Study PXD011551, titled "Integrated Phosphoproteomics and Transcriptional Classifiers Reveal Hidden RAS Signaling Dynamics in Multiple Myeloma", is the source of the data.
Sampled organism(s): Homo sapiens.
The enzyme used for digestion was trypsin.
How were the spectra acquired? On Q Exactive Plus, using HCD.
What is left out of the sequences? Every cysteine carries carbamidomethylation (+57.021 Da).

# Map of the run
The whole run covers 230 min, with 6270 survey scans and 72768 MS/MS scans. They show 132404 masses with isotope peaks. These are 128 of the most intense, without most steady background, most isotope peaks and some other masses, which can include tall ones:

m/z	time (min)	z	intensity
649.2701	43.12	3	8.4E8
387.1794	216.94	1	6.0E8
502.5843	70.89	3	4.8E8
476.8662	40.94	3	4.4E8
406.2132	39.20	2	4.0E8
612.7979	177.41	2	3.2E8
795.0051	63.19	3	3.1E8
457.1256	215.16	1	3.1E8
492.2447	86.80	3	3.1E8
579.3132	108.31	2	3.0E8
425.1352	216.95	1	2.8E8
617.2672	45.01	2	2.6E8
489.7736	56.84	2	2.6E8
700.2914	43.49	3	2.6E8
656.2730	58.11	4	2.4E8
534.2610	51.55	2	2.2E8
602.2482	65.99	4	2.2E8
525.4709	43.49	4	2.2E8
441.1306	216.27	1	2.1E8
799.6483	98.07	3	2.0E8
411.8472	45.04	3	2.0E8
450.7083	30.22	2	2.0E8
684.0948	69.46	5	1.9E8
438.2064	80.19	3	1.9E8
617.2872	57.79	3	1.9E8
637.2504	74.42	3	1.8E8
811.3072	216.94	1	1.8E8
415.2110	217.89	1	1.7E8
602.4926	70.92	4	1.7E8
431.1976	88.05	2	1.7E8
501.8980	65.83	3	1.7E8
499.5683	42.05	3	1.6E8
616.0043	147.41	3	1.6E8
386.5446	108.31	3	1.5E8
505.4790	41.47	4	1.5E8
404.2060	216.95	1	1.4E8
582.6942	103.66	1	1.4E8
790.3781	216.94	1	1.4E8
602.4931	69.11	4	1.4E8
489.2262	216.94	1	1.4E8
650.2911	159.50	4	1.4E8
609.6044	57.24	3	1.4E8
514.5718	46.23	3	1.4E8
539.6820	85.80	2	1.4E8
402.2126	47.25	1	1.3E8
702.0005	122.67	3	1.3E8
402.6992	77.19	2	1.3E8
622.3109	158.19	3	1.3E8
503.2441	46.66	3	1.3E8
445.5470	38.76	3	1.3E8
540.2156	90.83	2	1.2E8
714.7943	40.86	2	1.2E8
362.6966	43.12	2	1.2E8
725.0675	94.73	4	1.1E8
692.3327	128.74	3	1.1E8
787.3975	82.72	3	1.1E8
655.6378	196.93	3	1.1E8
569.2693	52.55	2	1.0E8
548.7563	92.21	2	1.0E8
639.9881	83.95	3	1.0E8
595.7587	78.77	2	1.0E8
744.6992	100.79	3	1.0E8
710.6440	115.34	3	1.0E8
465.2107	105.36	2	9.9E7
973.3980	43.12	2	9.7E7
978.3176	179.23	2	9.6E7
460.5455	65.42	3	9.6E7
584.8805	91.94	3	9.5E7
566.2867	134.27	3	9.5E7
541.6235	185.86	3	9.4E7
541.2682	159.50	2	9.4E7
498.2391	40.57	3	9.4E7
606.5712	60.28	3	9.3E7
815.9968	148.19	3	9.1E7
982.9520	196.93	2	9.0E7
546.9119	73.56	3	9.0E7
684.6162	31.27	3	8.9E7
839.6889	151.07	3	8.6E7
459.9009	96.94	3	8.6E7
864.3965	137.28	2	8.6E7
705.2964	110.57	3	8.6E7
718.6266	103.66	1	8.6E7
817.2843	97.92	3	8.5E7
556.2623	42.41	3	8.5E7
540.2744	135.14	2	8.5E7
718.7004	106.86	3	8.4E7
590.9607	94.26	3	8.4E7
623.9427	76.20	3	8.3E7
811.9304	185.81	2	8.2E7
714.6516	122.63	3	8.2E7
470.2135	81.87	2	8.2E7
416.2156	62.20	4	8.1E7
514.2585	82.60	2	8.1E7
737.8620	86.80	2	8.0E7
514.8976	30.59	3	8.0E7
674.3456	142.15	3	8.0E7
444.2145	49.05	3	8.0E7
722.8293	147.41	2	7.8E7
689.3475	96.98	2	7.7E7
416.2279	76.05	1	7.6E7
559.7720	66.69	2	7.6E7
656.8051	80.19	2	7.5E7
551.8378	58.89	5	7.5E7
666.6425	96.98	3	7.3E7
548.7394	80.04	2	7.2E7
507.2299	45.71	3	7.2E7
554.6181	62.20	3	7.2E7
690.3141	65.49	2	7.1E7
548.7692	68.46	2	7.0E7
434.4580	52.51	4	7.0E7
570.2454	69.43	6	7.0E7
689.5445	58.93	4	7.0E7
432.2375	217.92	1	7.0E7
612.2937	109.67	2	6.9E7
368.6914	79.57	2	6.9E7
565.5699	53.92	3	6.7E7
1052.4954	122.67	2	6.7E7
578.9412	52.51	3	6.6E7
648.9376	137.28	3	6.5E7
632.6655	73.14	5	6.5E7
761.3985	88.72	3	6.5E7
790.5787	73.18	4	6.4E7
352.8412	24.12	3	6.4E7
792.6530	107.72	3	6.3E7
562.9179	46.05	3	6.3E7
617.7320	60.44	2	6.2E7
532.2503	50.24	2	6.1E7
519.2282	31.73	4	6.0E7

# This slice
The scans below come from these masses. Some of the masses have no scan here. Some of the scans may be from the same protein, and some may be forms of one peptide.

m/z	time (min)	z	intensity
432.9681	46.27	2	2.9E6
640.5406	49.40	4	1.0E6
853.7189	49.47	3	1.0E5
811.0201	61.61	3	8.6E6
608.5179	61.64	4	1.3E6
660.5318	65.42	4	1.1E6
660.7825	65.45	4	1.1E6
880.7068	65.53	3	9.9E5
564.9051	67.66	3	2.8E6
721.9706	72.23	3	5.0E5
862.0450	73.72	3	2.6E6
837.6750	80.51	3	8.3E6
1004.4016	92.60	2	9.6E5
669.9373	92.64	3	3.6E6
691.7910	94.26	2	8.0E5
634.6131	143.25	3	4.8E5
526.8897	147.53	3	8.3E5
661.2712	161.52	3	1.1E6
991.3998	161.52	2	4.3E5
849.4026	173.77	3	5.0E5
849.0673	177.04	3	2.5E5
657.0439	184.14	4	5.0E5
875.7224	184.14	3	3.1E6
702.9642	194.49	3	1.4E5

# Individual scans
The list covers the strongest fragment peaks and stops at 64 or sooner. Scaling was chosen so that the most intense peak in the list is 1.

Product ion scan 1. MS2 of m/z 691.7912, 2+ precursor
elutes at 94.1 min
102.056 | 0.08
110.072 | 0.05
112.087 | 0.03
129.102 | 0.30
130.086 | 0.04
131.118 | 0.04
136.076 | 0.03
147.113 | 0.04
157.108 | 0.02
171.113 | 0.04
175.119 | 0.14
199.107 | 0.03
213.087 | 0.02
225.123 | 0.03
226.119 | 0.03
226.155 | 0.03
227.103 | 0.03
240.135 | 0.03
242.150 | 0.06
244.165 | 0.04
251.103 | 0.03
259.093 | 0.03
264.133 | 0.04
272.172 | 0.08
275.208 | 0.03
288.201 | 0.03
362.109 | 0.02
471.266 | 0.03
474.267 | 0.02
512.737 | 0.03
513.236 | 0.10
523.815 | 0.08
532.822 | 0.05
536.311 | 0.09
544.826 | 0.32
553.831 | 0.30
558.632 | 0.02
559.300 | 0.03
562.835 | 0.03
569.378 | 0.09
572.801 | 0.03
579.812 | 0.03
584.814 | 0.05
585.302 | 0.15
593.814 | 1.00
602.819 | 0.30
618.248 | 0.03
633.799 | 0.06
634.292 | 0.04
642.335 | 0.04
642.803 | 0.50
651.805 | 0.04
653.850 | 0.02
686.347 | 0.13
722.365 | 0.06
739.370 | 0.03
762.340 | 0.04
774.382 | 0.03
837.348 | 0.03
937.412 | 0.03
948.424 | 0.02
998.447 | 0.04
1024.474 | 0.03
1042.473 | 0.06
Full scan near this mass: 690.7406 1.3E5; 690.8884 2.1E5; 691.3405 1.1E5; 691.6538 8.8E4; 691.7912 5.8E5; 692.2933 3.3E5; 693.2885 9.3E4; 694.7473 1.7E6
Peptide matches:
#1 KPFTCS(ph)M(ox)CKK - 0.40
#2 anything else - 0.60
Protein: Zinc finger and SCAN domain-containing protein 4 (ZSCAN4, Q8NAM6), if the peptide is right
Fragment ions:
| m/z | ion |
|---|---|
| 129.102 | y1-H2O |
| 130.086 | y1-NH3 |
| 147.113 | y1 |
| 226.155 | b2 |
| 275.208 | y2 |
| 474.267 | b4 |
| 642.803 | precursor-H3PO4^2+ |

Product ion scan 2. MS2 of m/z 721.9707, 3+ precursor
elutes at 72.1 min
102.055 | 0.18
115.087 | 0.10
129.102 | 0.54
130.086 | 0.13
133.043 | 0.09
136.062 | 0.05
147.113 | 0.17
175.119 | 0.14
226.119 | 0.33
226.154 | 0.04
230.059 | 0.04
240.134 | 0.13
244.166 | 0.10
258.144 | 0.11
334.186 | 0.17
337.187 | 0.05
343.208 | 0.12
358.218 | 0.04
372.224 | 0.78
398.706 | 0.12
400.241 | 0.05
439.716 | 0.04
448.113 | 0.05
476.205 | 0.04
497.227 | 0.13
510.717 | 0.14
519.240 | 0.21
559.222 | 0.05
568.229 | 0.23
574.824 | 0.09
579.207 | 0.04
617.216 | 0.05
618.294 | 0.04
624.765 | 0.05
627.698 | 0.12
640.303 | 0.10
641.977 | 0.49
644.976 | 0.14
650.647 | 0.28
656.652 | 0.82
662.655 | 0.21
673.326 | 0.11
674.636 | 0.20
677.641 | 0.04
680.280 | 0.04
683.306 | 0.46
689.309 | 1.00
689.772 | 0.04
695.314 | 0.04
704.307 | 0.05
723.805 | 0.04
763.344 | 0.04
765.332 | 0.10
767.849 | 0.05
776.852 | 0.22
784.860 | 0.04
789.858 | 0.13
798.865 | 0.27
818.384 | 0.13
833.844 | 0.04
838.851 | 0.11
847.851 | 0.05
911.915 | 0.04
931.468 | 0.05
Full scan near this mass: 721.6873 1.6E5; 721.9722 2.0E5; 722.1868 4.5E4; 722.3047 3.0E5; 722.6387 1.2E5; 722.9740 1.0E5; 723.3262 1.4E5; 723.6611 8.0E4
Peptide matches:
#1 RSRPTS(ph)EGS(ph)DIESTEPQK - 0.75
#2 RSRPT(ph)SEGS(ph)DIESTEPQK - 0.20
The doubt is over which residue is modified.
Protein: La-related protein 7 (LARP7, Q4G0J3)
Fragment ions for the leading candidate:
| m/z | ion |
|---|---|
| 102.055 | immonium E |
| 129.102 | y1-H2O |
| 130.086 | y1-NH3 |
| 147.113 | y1 |
| 258.144 | y2-NH3 |
| 334.186 | b6-H3PO4^2+ |
| 372.224 | y3 |
| 398.706 | b7-H3PO4^2+ |
| 400.241 | b3 |
| 476.205 | b8^2+ |
| 510.717 | b9-H3PO4^2+ |
| 568.229 | b10-H3PO4^2+ |
| 617.216 | b10^2+ |
| 624.765 | b11-H3PO4^2+ |
| 689.309 | precursor-H3PO4^3+ |
| 765.332 | b6 |
| 818.384 | y7 |
| 833.844 | y15-H3PO4^2+ |
| 847.851 | b15-H3PO4^2+ |
| 931.468 | y8 |

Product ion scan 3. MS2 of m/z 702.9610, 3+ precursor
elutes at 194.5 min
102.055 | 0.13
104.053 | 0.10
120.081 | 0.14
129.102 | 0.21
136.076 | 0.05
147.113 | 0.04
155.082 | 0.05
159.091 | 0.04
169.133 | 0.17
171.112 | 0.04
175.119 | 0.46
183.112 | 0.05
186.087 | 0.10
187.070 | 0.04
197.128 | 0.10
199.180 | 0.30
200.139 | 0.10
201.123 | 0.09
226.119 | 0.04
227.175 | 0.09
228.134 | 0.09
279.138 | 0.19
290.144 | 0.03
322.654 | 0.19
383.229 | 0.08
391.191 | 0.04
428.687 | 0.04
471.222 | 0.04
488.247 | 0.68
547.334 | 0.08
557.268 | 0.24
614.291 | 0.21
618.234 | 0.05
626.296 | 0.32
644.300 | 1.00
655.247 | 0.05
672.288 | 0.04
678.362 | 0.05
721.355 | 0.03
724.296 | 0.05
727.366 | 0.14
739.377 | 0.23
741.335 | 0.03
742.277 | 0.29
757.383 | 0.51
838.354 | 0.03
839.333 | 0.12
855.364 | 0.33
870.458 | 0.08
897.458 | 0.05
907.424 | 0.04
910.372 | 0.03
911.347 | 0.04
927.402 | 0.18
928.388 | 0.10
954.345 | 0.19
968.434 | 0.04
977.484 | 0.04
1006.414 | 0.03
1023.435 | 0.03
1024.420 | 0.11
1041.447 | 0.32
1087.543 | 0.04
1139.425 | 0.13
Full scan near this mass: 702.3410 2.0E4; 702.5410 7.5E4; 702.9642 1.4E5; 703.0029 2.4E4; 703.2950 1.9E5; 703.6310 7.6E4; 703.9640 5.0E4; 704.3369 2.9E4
Peptide matches:
#1 LLS(ph)SNEDDANILSS(ph)PTDR - 0.50
#2 LLSS(ph)NEDDANILSS(ph)PTDR - 0.45
The doubt is over which residue is modified.
Protein: Mediator of RNA polymerase II transcription subunit 24 (MED24, O75448)
Fragment ions for the leading candidate:
| m/z | ion |
|---|---|
| 102.055 | immonium E |
| 175.119 | y1 |
| 183.112 | int(LS-H2O) |
| 186.087 | int(AN) |
| 187.070 | int(DA) |
| 199.180 | a2 |
| 200.139 | int(NI-CO) |
| 201.123 | int(LS) |
| 227.175 | b2 |
| 228.134 | int(NI) |
| 279.138 | y5-H3PO4^2+ |
| 290.144 | y2 |
| 322.654 | y6-H3PO4^2+ |
| 383.229 | b4-H3PO4 |
| 391.191 | y3 |
| 471.222 | y4-NH3 |
| 488.247 | y4 |
| 557.268 | y5-H3PO4 |
| 644.300 | y6-H3PO4 |
| 655.247 | y5 |
| 724.296 | b6 |
| 741.335 | b7-H3PO4 |
| 742.277 | y6 |
| 757.383 | y7-H3PO4 |
| 839.333 | b7 |
| 855.364 | y7 |
| 870.458 | y8-H3PO4 |
| 927.402 | b9-H3PO4 |
| 954.345 | b8 |
| 968.434 | y8 |
| 1041.447 | b10-H3PO4 |
| 1139.425 | b10 |

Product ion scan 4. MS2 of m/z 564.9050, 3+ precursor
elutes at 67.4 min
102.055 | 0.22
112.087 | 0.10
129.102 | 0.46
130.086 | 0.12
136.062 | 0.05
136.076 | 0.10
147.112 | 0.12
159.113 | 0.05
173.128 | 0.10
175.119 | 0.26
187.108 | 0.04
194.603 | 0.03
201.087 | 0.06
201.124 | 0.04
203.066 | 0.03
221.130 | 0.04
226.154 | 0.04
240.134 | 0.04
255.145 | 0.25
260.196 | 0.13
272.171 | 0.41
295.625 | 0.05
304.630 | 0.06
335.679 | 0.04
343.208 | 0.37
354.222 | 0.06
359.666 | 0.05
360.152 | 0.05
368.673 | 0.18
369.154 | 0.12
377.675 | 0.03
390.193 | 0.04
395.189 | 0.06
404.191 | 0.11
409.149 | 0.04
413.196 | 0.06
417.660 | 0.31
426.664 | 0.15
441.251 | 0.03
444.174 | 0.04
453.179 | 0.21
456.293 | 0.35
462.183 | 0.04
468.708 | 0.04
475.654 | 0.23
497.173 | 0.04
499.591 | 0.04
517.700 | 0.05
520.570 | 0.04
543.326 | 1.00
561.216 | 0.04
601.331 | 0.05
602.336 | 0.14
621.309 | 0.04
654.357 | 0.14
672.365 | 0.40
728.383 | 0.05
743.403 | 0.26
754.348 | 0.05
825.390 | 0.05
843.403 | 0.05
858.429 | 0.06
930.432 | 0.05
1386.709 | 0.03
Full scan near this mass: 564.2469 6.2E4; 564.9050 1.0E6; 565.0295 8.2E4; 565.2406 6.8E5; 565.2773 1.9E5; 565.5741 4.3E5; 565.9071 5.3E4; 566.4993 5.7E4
Peptide matches:
#1 KRS(ph)SS(ph)EDAESLAPR - 0.60
#2 KRSS(ph)S(ph)EDAESLAPR - 0.25
#3 KRS(ph)S(ph)SEDAESLAPR - 0.10
The doubt is over which residue is modified.
Protein: La-related protein 7 (LARP7, Q4G0J3)
Fragment ions for the leading candidate:
| m/z | ion |
|---|---|
| 102.055 | immonium E |
| 112.087 | immonium R-NH3 |
| 173.128 | int(SL-CO) |
| 175.119 | y1 |
| 201.087 | int(AE) |
| 201.124 | int(SL) |
| 221.130 | b4-H3PO4^2+ |
| 255.145 | y2-NH3 |
| 272.171 | y2 |
| 304.630 | b5-H3PO4^2+ |
| 343.208 | y3 |
| 354.222 | b3-H3PO4 |
| 369.154 | b6-H3PO4^2+ |
| 426.664 | b7-H3PO4^2+ |
| 456.293 | y4 |
| 462.183 | b8-H3PO4^2+ |
| 475.654 | b7^2+ |
| 543.326 | y5 |
| 654.357 | y6-H2O |
| 672.365 | y6 |
| 743.403 | y7 |
| 858.429 | y8 |

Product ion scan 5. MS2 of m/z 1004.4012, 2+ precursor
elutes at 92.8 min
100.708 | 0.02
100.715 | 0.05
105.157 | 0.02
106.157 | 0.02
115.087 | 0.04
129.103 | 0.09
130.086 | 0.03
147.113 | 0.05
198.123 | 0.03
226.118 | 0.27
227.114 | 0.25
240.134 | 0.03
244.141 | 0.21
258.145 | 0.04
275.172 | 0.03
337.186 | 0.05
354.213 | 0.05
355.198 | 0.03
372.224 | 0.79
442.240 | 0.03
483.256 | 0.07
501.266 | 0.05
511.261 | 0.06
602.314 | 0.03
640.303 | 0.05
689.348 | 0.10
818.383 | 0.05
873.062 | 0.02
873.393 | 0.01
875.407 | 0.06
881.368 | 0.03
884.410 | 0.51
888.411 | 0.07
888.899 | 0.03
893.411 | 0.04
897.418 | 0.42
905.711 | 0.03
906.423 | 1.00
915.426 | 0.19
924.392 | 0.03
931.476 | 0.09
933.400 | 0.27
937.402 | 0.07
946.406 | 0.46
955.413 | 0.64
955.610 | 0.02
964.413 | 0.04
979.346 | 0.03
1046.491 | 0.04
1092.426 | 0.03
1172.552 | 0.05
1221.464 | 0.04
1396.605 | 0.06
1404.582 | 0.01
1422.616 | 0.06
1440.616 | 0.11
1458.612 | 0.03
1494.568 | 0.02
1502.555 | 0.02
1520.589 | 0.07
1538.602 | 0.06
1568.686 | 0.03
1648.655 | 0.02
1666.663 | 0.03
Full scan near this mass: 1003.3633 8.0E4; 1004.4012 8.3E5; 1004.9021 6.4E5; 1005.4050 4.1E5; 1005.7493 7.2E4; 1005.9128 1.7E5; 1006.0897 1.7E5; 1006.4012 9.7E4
Peptide matches:
#1 SRPTS(ph)EGS(ph)DIESTEPQK - 0.98
Protein: La-related protein 7 (LARP7, Q4G0J3)
Fragment ions:
| m/z | ion |
|---|---|
| 129.103 | y1-H2O |
| 130.086 | y1-NH3 |
| 147.113 | y1 |
| 227.114 | b2-NH3 |
| 244.141 | b2 |
| 258.145 | y2-NH3 |
| 275.172 | y2 |
| 354.213 | y3-H2O |
| 355.198 | y3-NH3 |
| 372.224 | y3 |
| 442.240 | b4 |
| 483.256 | y4-H2O |
| 501.266 | y4 |
| 511.261 | b5-H3PO4 |
| 602.314 | y5 |
| 640.303 | b6-H3PO4 |
| 689.348 | y6 |
| 818.383 | y7 |
| 931.476 | y8 |
| 955.413 | precursor-H3PO4^2+ |
| 979.346 | b9-H3PO4 |
| 1046.491 | y9 |
| 1092.426 | b10-H3PO4 |
| 1172.552 | y11-H3PO4 |
| 1538.602 | b14-H3PO4 |

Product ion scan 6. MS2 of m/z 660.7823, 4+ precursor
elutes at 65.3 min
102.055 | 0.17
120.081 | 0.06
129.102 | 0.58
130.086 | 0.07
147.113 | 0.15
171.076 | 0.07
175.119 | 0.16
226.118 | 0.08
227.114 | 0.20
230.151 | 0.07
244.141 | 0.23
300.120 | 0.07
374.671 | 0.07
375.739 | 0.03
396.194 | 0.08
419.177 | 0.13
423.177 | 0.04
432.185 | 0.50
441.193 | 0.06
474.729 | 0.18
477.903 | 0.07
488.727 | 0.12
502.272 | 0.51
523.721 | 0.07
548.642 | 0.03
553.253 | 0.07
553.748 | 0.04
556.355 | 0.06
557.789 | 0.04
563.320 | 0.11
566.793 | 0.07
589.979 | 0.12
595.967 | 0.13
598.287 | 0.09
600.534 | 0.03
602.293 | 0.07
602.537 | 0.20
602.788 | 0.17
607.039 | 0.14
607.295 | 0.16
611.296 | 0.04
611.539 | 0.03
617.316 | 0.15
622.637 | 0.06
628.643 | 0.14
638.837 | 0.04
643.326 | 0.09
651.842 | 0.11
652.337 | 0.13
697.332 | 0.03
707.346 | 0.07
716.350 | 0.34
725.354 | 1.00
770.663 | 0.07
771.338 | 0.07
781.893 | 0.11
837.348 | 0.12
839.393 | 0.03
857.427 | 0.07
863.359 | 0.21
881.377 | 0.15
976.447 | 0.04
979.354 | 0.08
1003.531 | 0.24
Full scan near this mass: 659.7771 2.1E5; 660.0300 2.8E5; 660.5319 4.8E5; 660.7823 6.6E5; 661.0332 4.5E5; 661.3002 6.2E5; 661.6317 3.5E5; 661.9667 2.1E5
Peptide matches:
#1 SRPTS(ph)EGS(ph)DIESTEPQKQCSKK isolated at M+1 - 0.45
#2 SRPT(ph)SEGS(ph)DIESTEPQKQCSKK isolated at M+1 - 0.30
#3 SRPT(ph)S(ph)EGSDIESTEPQKQCSKK isolated at M+1 - 0.10
#4 anything else - 0.15
The doubt is over which residue is modified.
Protein: La-related protein 7 (LARP7, Q4G0J3)
Fragment ions for the leading candidate:
| m/z | ion |
|---|---|
| 102.055 | immonium E |
| 129.102 | y1-H2O |
| 130.086 | y1-NH3 |
| 147.113 | y1 |
| 227.114 | b2-NH3 |
| 244.141 | b2 |
| 502.272 | y8^2+ |
| 557.789 | y9-H2O^2+ |
| 566.793 | y9^2+ |
| 617.316 | y10^2+ |
| 697.332 | b7-H3PO4 |
| 716.350 | y12-H2O^2+ |
| 725.354 | y12^2+ |
| 781.893 | y13^2+ |
| 979.354 | b9-H3PO4 |
| 1003.531 | y8 |

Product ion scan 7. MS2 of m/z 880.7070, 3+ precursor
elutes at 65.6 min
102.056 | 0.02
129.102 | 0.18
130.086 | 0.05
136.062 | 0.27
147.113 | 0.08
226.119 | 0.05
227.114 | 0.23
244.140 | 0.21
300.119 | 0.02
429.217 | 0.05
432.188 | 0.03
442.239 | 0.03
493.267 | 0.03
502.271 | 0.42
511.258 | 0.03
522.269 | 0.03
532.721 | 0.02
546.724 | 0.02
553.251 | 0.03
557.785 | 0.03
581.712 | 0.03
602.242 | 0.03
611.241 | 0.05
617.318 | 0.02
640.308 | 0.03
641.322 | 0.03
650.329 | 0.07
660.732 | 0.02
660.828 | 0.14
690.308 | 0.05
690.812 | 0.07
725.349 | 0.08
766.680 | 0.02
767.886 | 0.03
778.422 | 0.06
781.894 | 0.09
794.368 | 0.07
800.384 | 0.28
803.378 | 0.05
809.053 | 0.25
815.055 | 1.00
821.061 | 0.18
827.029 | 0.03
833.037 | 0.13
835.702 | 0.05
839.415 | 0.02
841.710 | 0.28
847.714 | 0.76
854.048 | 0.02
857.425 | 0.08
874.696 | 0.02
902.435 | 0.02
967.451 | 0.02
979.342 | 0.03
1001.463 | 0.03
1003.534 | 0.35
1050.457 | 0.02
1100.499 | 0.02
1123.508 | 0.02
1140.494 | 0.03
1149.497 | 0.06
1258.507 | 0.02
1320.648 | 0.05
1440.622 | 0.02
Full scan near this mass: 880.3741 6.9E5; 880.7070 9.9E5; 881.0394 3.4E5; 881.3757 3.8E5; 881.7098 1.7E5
Peptide matches:
#1 SRPTS(ph)EGS(ph)DIESTEPQKQCSKK isolated at M+1 - 0.98
Protein: La-related protein 7 (LARP7, Q4G0J3)
Fragment ions:
| m/z | ion |
|---|---|
| 102.056 | immonium E |
| 129.102 | y1-H2O |
| 130.086 | y1-NH3 |
| 147.113 | y1 |
| 226.119 | int(PQ) |
| 227.114 | b2-NH3 |
| 244.140 | b2 |
| 442.239 | b4 |
| 493.267 | y8-H2O^2+ |
| 502.271 | y8^2+ |
| 511.258 | b5-H3PO4 |
| 522.269 | y4 |
| 546.724 | b10-H3PO4^2+ |
| 557.785 | y9-H2O^2+ |
| 611.241 | b11-H3PO4^2+ |
| 617.318 | y10^2+ |
| 640.308 | b6-H3PO4 |
| 650.329 | y5 |
| 660.828 | y11^2+ |
| 725.349 | y12^2+ |
| 778.422 | y6 |
| 781.894 | y13^2+ |
| 839.415 | y14^2+ |
| 847.714 | precursor-H3PO4^3+ |
| 874.696 | precursor-NH3^3+ |
| 902.435 | y16-H3PO4^2+ |
| 979.342 | b9-H3PO4 |
| 1003.534 | y8 |
| 1050.457 | y18-H3PO4^2+ |
| 1149.497 | y20-H3PO4^2+ |
| 1320.648 | y11 |

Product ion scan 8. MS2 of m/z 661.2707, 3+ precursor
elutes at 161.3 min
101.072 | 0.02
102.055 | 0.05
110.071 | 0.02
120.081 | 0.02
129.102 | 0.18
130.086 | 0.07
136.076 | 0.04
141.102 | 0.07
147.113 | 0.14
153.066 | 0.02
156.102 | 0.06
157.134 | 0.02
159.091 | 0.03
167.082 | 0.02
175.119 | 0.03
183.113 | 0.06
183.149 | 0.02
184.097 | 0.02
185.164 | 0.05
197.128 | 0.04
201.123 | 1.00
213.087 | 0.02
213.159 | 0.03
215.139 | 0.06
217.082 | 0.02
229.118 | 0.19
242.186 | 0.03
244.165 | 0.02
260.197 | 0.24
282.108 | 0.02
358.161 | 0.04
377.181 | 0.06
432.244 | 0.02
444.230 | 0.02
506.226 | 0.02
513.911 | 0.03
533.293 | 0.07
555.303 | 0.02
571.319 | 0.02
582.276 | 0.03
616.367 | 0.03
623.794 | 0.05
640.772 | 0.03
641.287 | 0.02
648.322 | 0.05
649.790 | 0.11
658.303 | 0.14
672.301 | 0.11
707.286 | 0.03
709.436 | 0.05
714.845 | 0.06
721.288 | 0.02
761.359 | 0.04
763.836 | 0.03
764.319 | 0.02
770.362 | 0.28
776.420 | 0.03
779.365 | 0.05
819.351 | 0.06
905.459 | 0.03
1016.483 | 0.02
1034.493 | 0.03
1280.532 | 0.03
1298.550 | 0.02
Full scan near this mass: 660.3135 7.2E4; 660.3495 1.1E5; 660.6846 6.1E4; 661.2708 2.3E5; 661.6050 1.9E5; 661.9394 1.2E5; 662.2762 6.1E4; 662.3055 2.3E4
Peptide matches:
#1 DIEIS(ph)T(ph)EEEKDTGDLK - 0.99
Protein: La-related protein 7 (LARP7, Q4G0J3)
Fragment ions:
| m/z | ion |
|---|---|
| 102.055 | immonium E |
| 129.102 | y1-H2O |
| 130.086 | y1-NH3 |
| 147.113 | y1 |
| 201.123 | a2 |
| 217.082 | int(DT) |
| 229.118 | b2 |
| 242.186 | y2-H2O |
| 260.197 | y2 |
| 358.161 | b3 |
| 432.244 | y4 |
| 444.230 | y8-H2O^2+ |
| 533.293 | y5 |
| 582.276 | y10^2+ |
| 623.794 | y11-H3PO4^2+ |
| 648.322 | y6 |
| 707.286 | y12-H3PO4^2+ |
| 721.288 | b6-H3PO4 |
| 763.836 | y13-H3PO4^2+ |
| 776.420 | y7 |
| 905.459 | y8 |
| 1016.483 | y9-H2O |
| 1034.493 | y9 |

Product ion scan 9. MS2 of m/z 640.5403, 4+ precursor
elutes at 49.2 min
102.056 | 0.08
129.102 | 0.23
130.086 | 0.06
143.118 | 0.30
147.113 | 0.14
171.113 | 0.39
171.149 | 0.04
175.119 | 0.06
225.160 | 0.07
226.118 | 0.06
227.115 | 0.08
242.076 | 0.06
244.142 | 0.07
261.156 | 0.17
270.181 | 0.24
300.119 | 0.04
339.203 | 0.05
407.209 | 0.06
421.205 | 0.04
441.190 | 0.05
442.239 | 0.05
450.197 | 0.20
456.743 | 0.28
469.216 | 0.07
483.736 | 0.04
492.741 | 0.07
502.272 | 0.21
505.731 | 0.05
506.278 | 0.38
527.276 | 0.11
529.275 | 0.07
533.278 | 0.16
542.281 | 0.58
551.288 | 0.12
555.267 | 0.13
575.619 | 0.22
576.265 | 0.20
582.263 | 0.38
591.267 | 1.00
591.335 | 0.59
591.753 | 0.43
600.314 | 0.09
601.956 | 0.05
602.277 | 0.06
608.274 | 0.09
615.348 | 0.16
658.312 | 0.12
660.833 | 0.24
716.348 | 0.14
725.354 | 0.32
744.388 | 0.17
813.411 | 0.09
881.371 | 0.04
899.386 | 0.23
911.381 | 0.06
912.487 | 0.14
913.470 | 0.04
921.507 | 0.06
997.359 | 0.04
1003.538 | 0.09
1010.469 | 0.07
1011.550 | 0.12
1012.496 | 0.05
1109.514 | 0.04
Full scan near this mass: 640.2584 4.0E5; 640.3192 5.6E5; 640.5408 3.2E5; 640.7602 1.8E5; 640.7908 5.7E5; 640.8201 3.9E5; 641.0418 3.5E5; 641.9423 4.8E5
Relative to scan 5, the neutral mass is about 551.34 Da heavier. Recurring here: that scan's b2, b4 and y1.
Peptide matches:
#1 SRPTSEGS(ph)DIESTEPQKQCSKK - 0.90
Protein: La-related protein 7 (LARP7, Q4G0J3)
Fragment ions:
| m/z | ion |
|---|---|
| 102.056 | immonium E |
| 129.102 | y1-H2O |
| 130.086 | y1-NH3 |
| 147.113 | y1 |
| 227.115 | b2-NH3 |
| 244.142 | b2 |
| 442.239 | b4 |
| 450.197 | b9-H3PO4^2+ |
| 502.272 | y8^2+ |
| 529.275 | b5 |
| 658.312 | b6 |
| 660.833 | y11^2+ |
| 716.348 | y12-H2O^2+ |
| 725.354 | y12^2+ |
| 899.386 | b9-H3PO4 |
| 997.359 | b9 |
| 1003.538 | y8 |
| 1010.469 | y18-H3PO4^2+ |
| 1109.514 | y20-H3PO4^2+ |

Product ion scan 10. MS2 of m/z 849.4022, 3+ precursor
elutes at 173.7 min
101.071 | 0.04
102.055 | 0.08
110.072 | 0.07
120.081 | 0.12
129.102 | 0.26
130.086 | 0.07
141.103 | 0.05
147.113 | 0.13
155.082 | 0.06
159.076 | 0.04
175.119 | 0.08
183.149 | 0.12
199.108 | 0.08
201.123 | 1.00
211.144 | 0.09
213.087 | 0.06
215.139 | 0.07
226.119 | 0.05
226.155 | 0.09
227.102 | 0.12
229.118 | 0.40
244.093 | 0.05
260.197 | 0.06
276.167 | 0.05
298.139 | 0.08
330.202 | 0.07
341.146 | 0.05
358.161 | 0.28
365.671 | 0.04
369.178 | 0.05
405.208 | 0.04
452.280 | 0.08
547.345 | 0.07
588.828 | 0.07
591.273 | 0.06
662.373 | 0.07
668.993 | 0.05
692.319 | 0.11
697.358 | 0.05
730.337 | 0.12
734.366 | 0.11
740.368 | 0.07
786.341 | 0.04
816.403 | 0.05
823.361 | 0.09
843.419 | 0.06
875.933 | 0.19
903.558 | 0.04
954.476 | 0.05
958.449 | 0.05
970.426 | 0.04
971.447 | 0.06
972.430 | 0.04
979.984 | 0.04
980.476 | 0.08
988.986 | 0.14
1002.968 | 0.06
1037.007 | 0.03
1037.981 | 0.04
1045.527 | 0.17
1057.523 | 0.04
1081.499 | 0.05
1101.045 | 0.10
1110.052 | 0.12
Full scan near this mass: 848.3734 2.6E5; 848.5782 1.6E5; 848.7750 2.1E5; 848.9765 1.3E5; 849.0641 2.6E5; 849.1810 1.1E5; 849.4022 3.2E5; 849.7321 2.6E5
Peptide matches:
#1 DIEIS(ph)TEEEKDTGDLKDSSLLK isolated at M+1 - 0.85
#2 anything else - 0.15
Protein: La-related protein 7 (LARP7, Q4G0J3)
Fragment ions:
| m/z | ion |
|---|---|
| 102.055 | immonium E |
| 129.102 | y1-H2O |
| 130.086 | y1-NH3 |
| 147.113 | y1 |
| 159.076 | int(TG) |
| 201.123 | a2 |
| 229.118 | b2 |
| 260.197 | y2 |
| 358.161 | b3 |
| 452.280 | y8^2+ |
| 547.345 | y5 |
| 588.828 | y11^2+ |
| 662.373 | y6 |
| 816.403 | precursor-H3PO4^3+ |
| 903.558 | y8 |
| 954.476 | y17^2+ |
| 988.986 | y18-H3PO4^2+ |
| 1037.981 | y18^2+ |
| 1045.527 | y19-H3PO4^2+ |
| 1110.052 | y20-H3PO4^2+ |

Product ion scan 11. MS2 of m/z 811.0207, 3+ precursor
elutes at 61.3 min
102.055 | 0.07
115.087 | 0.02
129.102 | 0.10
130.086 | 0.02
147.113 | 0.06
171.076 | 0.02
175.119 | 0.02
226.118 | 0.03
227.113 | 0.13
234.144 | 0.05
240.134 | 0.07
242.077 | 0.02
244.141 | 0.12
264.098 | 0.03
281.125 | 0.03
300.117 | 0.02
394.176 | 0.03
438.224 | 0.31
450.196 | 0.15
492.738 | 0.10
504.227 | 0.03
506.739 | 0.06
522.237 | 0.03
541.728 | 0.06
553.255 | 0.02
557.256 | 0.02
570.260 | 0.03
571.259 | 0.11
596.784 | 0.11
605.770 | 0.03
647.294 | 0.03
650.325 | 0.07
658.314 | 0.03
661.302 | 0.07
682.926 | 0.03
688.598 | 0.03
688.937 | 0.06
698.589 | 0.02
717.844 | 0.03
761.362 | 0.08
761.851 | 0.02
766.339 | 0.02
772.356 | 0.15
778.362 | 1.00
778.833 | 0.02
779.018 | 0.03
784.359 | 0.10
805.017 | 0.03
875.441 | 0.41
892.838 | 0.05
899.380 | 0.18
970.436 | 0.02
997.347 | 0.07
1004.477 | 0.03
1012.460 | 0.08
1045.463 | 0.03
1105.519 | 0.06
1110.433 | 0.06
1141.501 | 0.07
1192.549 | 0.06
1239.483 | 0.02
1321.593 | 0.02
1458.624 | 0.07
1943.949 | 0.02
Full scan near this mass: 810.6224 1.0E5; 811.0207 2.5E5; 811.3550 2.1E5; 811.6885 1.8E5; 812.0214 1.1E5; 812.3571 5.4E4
Compared with scan 9, the neutral mass is about 128.09 Da lighter. The peaks in common include scan 9's b2, b6, b9 and y1. Moved by the same mass, divided by the ion's charge: scan 9's y8 to 875.441 (y7 here), y8^2+ to 438.224 (y7^2+ here), y11^2+ to 596.784 (y10^2+ here), y12^2+ to 661.302 (y11^2+ here).
Peptide matches:
#1 SRPTSEGS(ph)DIESTEPQKQCSK - 0.90
#2 SRPTS(ph)EGSDIESTEPQKQCSK - 0.05
The doubt is over which residue is modified.
Protein: La-related protein 7 (LARP7, Q4G0J3)
Fragment ions for the leading candidate:
| m/z | ion |
|---|---|
| 102.055 | immonium E |
| 129.102 | y1-H2O |
| 130.086 | y1-NH3 |
| 147.113 | y1 |
| 226.118 | int(PQ) |
| 227.113 | b2-NH3 |
| 234.144 | y2 |
| 244.141 | b2 |
| 394.176 | y3 |
| 438.224 | y7^2+ |
| 450.196 | b9-H3PO4^2+ |
| 504.227 | y4-H2O |
| 506.739 | b10-H3PO4^2+ |
| 522.237 | y4 |
| 571.259 | b11-H3PO4^2+ |
| 596.784 | y10^2+ |
| 650.325 | y5 |
| 658.314 | b6 |
| 661.302 | y11^2+ |
| 717.844 | y12^2+ |
| 761.362 | y6-NH3 |
| 778.362 | precursor-H3PO4^3+ |
| 784.359 | b8-H3PO4 |
| 805.017 | precursor-H2O^3+ |
| 875.441 | y7 |
| 899.380 | b9-H3PO4 |
| 970.436 | b18-H3PO4^2+ |
| 997.347 | b9 |
| 1004.477 | y8 |
| 1012.460 | b10-H3PO4 |
| 1045.463 | y19-H3PO4^2+ |
| 1105.519 | y9 |
| 1110.433 | b10 |
| 1141.501 | b11-H3PO4 |
| 1192.549 | y10 |
| 1239.483 | b11 |
| 1321.593 | y11 |
| 1458.624 | b14-H3PO4 |

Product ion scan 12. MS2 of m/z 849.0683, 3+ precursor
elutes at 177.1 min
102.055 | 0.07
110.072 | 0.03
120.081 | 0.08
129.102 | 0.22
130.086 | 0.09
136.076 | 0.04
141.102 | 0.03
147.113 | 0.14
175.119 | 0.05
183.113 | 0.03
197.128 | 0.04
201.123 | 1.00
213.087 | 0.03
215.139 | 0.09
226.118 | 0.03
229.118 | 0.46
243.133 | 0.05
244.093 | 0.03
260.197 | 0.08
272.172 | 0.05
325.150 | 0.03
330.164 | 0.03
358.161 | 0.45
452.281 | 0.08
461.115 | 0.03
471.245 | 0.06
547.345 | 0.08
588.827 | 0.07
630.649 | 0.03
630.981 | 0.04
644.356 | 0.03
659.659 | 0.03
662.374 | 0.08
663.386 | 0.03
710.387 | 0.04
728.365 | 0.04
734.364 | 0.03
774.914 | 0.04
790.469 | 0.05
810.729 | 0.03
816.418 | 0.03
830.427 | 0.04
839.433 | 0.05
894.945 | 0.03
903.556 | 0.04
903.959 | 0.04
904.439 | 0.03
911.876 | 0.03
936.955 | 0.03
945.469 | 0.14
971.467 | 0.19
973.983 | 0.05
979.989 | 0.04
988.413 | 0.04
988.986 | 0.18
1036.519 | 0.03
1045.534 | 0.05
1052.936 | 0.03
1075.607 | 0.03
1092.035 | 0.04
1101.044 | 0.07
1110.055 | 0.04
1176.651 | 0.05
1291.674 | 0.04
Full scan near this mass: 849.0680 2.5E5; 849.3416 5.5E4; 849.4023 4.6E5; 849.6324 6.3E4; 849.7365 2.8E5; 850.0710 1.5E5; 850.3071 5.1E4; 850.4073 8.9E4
Against scan 8, this peptide measures about 563.39 Da heavier. Shared peaks include that scan's b2, b3, y1 and y2.
Peptide matches:
#1 DIEIST(ph)EEEKDTGDLKDSSLLK - 0.90
#2 DIEIS(ph)TEEEKDTGDLKDSSLLK - 0.10
The doubt is over which residue is modified.
Protein: La-related protein 7 (LARP7, Q4G0J3)
Fragment ions for the leading candidate:
| m/z | ion |
|---|---|
| 102.055 | immonium E |
| 129.102 | y1-H2O |
| 130.086 | y1-NH3 |
| 147.113 | y1 |
| 201.123 | a2 |
| 215.139 | int(IE-CO) |
| 229.118 | b2 |
| 243.133 | int(IE) |
| 260.197 | y2 |
| 330.164 | a3 |
| 358.161 | b3 |
| 452.281 | y8^2+ |
| 471.245 | b4 |
| 547.345 | y5 |
| 588.827 | y11^2+ |
| 644.356 | y6-H2O |
| 662.374 | y6 |
| 710.387 | y13^2+ |
| 774.914 | y14^2+ |
| 790.469 | y7 |
| 810.729 | y21^3+ |
| 830.427 | y15-H2O^2+ |
| 839.433 | y15^2+ |
| 894.945 | y16-H2O^2+ |
| 903.556 | y8 |
| 903.959 | y16^2+ |
| 945.469 | y17-H3PO4^2+ |
| 988.986 | y18-H3PO4^2+ |
| 1045.534 | y19-H3PO4^2+ |
| 1075.607 | y10 |
| 1110.055 | y20-H3PO4^2+ |
| 1176.651 | y11 |
| 1291.674 | y12 |

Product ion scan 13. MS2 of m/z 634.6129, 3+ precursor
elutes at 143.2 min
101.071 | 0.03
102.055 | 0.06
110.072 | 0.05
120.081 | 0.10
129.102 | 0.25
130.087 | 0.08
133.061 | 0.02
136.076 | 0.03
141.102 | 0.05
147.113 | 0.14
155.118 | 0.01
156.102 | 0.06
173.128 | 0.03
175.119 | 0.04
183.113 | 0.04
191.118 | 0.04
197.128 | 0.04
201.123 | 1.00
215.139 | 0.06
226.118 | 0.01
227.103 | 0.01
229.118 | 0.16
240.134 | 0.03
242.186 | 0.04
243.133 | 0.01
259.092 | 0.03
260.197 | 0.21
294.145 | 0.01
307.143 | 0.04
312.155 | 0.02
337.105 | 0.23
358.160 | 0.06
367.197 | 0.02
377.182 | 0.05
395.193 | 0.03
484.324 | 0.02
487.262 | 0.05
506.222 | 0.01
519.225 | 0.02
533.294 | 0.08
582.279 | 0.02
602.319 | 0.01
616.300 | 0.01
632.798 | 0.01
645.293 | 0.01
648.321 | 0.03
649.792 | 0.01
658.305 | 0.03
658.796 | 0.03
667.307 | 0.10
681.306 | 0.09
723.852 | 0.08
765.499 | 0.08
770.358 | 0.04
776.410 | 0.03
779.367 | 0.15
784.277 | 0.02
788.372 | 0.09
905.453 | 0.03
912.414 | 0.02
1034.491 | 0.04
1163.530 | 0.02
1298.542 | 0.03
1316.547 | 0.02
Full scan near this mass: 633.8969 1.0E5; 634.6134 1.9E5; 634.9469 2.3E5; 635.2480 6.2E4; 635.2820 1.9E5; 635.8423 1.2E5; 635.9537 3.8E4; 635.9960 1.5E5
Against scan 8, the neutral mass is about 79.97 Da lighter. The peaks in common include scan 8's y1, y2, y5, y6, y7, y8, y9 and y10^2+.
Peptide matches:
#1 DIEIS(ph)TEEEKDTGDLK - 0.95
Protein: La-related protein 7 (LARP7, Q4G0J3)
Fragment ions:
| m/z | ion |
|---|---|
| 102.055 | immonium E |
| 129.102 | y1-H2O |
| 130.087 | y1-NH3 |
| 147.113 | y1 |
| 201.123 | a2 |
| 215.139 | int(IE-CO) |
| 229.118 | b2 |
| 242.186 | y2-H2O |
| 243.133 | int(IE) |
| 259.092 | int(EE) |
| 260.197 | y2 |
| 358.160 | b3 |
| 533.294 | y5 |
| 582.279 | y10^2+ |
| 632.798 | y11^2+ |
| 648.321 | y6 |
| 667.307 | y12-H3PO4^2+ |
| 723.852 | y13-H3PO4^2+ |
| 770.358 | b7-H3PO4 |
| 776.410 | y7 |
| 788.372 | y14-H3PO4^2+ |
| 905.453 | y8 |
| 1034.491 | y9 |
| 1163.530 | y10 |

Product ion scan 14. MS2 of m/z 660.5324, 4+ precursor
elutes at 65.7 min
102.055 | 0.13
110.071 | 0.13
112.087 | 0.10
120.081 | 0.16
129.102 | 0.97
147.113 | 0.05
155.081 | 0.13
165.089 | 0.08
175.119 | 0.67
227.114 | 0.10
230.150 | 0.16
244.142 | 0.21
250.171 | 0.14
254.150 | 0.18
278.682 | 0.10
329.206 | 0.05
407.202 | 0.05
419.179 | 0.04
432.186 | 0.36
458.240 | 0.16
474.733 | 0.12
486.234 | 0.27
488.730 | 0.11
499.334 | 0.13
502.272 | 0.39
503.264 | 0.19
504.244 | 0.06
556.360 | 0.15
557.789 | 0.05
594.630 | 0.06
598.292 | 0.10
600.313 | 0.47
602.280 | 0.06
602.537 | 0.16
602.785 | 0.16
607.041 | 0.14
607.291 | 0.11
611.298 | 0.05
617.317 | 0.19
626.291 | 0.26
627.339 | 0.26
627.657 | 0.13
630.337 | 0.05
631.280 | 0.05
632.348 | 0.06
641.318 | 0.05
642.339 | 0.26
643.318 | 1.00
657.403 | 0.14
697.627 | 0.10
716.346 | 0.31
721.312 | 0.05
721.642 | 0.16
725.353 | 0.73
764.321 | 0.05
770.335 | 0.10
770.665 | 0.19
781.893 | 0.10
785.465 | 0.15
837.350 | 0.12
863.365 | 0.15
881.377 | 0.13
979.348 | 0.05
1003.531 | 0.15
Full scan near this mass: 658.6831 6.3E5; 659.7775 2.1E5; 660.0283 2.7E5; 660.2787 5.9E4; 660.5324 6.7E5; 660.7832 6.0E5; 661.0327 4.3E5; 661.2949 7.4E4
Peptide matches:
#1 SRPTS(ph)EGS(ph)DIESTEPQKQCSKK - 0.35
#2 SRPT(ph)SEGS(ph)DIESTEPQKQCSKK - 0.25
#3 SRPT(ph)S(ph)EGSDIESTEPQKQCSKK - 0.25
#4 anything else - 0.15
The doubt is over which residue is modified.
Protein: La-related protein 7 (LARP7, Q4G0J3)
Fragment ions for the leading candidate:
| m/z | ion |
|---|---|
| 102.055 | immonium E |
| 112.087 | immonium R-NH3 |
| 129.102 | y1-H2O |
| 147.113 | y1 |
| 227.114 | b2-NH3 |
| 244.142 | b2 |
| 502.272 | y8^2+ |
| 557.789 | y9-H2O^2+ |
| 617.317 | y10^2+ |
| 716.346 | y12-H2O^2+ |
| 725.353 | y12^2+ |
| 781.893 | y13^2+ |
| 979.348 | b9-H3PO4 |
| 1003.531 | y8 |

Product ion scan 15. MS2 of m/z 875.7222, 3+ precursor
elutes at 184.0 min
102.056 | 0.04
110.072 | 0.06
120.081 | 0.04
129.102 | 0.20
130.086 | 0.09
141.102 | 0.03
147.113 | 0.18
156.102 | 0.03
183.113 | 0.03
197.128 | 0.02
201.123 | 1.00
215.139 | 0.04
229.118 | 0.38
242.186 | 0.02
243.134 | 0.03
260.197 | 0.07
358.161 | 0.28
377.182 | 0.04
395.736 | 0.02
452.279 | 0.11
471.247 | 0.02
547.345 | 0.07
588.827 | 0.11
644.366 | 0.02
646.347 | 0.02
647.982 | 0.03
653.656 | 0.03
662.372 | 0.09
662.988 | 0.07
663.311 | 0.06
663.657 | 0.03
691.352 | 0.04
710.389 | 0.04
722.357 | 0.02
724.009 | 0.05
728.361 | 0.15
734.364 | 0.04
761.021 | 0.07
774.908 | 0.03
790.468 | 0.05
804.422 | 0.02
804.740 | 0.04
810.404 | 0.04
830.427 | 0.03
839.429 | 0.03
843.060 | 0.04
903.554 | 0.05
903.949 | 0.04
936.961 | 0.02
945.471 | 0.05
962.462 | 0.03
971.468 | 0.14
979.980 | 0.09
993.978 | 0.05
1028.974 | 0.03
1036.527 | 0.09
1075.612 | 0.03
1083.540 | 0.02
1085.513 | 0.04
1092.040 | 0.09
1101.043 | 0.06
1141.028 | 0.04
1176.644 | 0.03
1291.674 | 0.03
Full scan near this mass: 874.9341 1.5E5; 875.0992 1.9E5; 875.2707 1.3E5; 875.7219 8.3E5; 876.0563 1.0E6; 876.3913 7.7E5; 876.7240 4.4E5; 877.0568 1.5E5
Against scan 12, the neutral mass is about 79.96 Da heavier. The peaks in common include scan 12's y8^2+, y11, y11^2+, y12, y13^2+, y14^2+, y15^2+ and y16^2+.
Peptide matches:
#1 DIEIS(ph)T(ph)EEEKDTGDLKDSSLLK - 0.99
Protein: La-related protein 7 (LARP7, Q4G0J3)
Fragment ions:
| m/z | ion |
|---|---|
| 102.056 | immonium E |
| 129.102 | y1-H2O |
| 130.086 | y1-NH3 |
| 147.113 | y1 |
| 201.123 | a2 |
| 215.139 | int(IE-CO) |
| 229.118 | b2 |
| 242.186 | y2-H2O |
| 243.134 | int(IE) |
| 260.197 | y2 |
| 358.161 | b3 |
| 395.736 | y7^2+ |
| 452.279 | y8^2+ |
| 471.247 | b4 |
| 547.345 | y5 |
| 588.827 | y11^2+ |
| 644.366 | y6-H2O |
| 646.347 | y12^2+ |
| 662.372 | y6 |
| 710.389 | y13^2+ |
| 774.908 | y14^2+ |
| 790.468 | y7 |
| 830.427 | y15-H2O^2+ |
| 839.429 | y15^2+ |
| 843.060 | precursor-H3PO4^3+ |
| 903.554 | y8 |
| 903.949 | y16^2+ |
| 945.471 | y17-H3PO4^2+ |
| 1028.974 | y18-H3PO4^2+ |
| 1085.513 | y19-H3PO4^2+ |
| 1176.644 | y11 |
| 1291.674 | y12 |

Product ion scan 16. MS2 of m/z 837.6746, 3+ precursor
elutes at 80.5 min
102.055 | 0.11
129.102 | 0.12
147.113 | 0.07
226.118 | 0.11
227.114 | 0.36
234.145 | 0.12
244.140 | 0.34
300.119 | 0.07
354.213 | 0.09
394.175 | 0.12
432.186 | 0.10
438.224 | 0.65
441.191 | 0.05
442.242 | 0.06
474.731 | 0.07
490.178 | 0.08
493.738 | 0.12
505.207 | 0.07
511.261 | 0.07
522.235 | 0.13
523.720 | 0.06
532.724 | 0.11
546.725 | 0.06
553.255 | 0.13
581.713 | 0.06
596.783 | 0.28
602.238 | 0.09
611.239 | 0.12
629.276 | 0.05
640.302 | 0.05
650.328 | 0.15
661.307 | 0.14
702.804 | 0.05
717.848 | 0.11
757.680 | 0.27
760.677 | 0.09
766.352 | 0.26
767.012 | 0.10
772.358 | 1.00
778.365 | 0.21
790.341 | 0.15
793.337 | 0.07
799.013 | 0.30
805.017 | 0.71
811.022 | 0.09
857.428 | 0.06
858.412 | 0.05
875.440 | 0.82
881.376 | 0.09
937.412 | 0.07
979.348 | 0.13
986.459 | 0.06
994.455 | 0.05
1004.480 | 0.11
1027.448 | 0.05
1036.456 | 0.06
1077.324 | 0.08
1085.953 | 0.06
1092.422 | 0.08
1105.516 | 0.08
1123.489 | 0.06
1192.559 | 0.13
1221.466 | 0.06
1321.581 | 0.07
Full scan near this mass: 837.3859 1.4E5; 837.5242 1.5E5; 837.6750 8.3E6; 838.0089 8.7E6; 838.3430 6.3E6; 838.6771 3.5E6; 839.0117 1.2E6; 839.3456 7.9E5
Against scan 11, this peptide measures about 79.96 Da heavier. The peaks in common include that scan's y7, y7^2+, y8, y9, y10, y10^2+, y11^2+ and y12^2+. Moved by the same mass: that scan's b9 to 1077.324.
Peptide matches:
#1 SRPTS(ph)EGS(ph)DIESTEPQKQCSK - 0.95
Protein: La-related protein 7 (LARP7, Q4G0J3)
Fragment ions:
| m/z | ion |
|---|---|
| 102.055 | immonium E |
| 129.102 | y1-H2O |
| 147.113 | y1 |
| 226.118 | int(PQ) |
| 227.114 | b2-NH3 |
| 234.145 | y2 |
| 244.140 | b2 |
| 354.213 | int(PQK) |
| 394.175 | y3 |
| 438.224 | y7^2+ |
| 442.242 | b4 |
| 490.178 | b9-H3PO4^2+ |
| 493.738 | y8-H2O^2+ |
| 505.207 | y4-NH3 |
| 511.261 | b5-H3PO4 |
| 522.235 | y4 |
| 546.725 | b10-H3PO4^2+ |
| 596.783 | y10^2+ |
| 611.239 | b11-H3PO4^2+ |
| 640.302 | b6-H3PO4 |
| 650.328 | y5 |
| 661.307 | y11^2+ |
| 717.848 | y12^2+ |
| 766.352 | y13-H2O^2+ |
| 805.017 | precursor-H3PO4^3+ |
| 857.428 | y7-H2O |
| 858.412 | y7-NH3 |
| 875.440 | y7 |
| 979.348 | b9-H3PO4 |
| 986.459 | y8-H2O |
| 1004.480 | y8 |
| 1077.324 | b9 |
| 1092.422 | b10-H3PO4 |
| 1105.516 | y9 |
| 1192.559 | y10 |
| 1221.466 | b11-H3PO4 |

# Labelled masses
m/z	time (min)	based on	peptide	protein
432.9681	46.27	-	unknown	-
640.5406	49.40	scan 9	SRPTSEGS(ph)DIESTEPQKQCSKK	LARP7
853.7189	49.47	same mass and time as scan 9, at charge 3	SRPTSEGS(ph)DIESTEPQKQCSKK	LARP7
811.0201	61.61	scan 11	SRPTSEGS(ph)DIESTEPQKQCSK (site uncertain)	LARP7
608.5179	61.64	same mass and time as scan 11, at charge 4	SRPTSEGS(ph)DIESTEPQKQCSK (site uncertain)	LARP7
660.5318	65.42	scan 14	SRPTS(ph)EGS(ph)DIESTEPQKQCSKK (site uncertain)	LARP7
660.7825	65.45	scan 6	SRPTS(ph)EGS(ph)DIESTEPQKQCSKK isolated at M+1 (site uncertain)	LARP7
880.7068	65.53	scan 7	SRPTS(ph)EGS(ph)DIESTEPQKQCSKK isolated at M+1	LARP7
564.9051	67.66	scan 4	KRS(ph)SS(ph)EDAESLAPR (site uncertain)	LARP7
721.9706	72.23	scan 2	RSRPTS(ph)EGS(ph)DIESTEPQK (site uncertain)	LARP7
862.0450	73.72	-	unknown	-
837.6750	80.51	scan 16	SRPTS(ph)EGS(ph)DIESTEPQKQCSK	LARP7
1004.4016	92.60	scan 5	SRPTS(ph)EGS(ph)DIESTEPQK	LARP7
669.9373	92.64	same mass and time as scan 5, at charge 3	SRPTS(ph)EGS(ph)DIESTEPQK	LARP7
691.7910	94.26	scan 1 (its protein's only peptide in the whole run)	KPFTCS(ph)M(ox)CKK (only a guess)	ZSCAN4, if the peptide is right (rests on one peptide)
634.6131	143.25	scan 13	DIEIS(ph)TEEEKDTGDLK	LARP7
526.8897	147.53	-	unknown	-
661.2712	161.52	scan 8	DIEIS(ph)T(ph)EEEKDTGDLK	LARP7
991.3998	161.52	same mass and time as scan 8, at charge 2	DIEIS(ph)T(ph)EEEKDTGDLK	LARP7
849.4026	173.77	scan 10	DIEIS(ph)TEEEKDTGDLKDSSLLK isolated at M+1	LARP7
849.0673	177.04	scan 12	DIEIST(ph)EEEKDTGDLKDSSLLK (site uncertain)	LARP7
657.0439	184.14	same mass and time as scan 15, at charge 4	DIEIS(ph)T(ph)EEEKDTGDLKDSSLLK	LARP7
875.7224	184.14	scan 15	DIEIS(ph)T(ph)EEEKDTGDLKDSSLLK	LARP7
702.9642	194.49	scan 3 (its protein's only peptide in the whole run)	LLS(ph)SNEDDANILSS(ph)PTDR (site uncertain)	MED24 (rests on one peptide)

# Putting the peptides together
- Scans 2, 4, 5, 6, 7, 8, 9, 10, 11, 12, 13, 14, 15 and 16: 7 peptides of La-related protein 7 (LARP7, Q4G0J3). These scans cover residues 253-275, 296-309 and 333-354 of its 582 residues.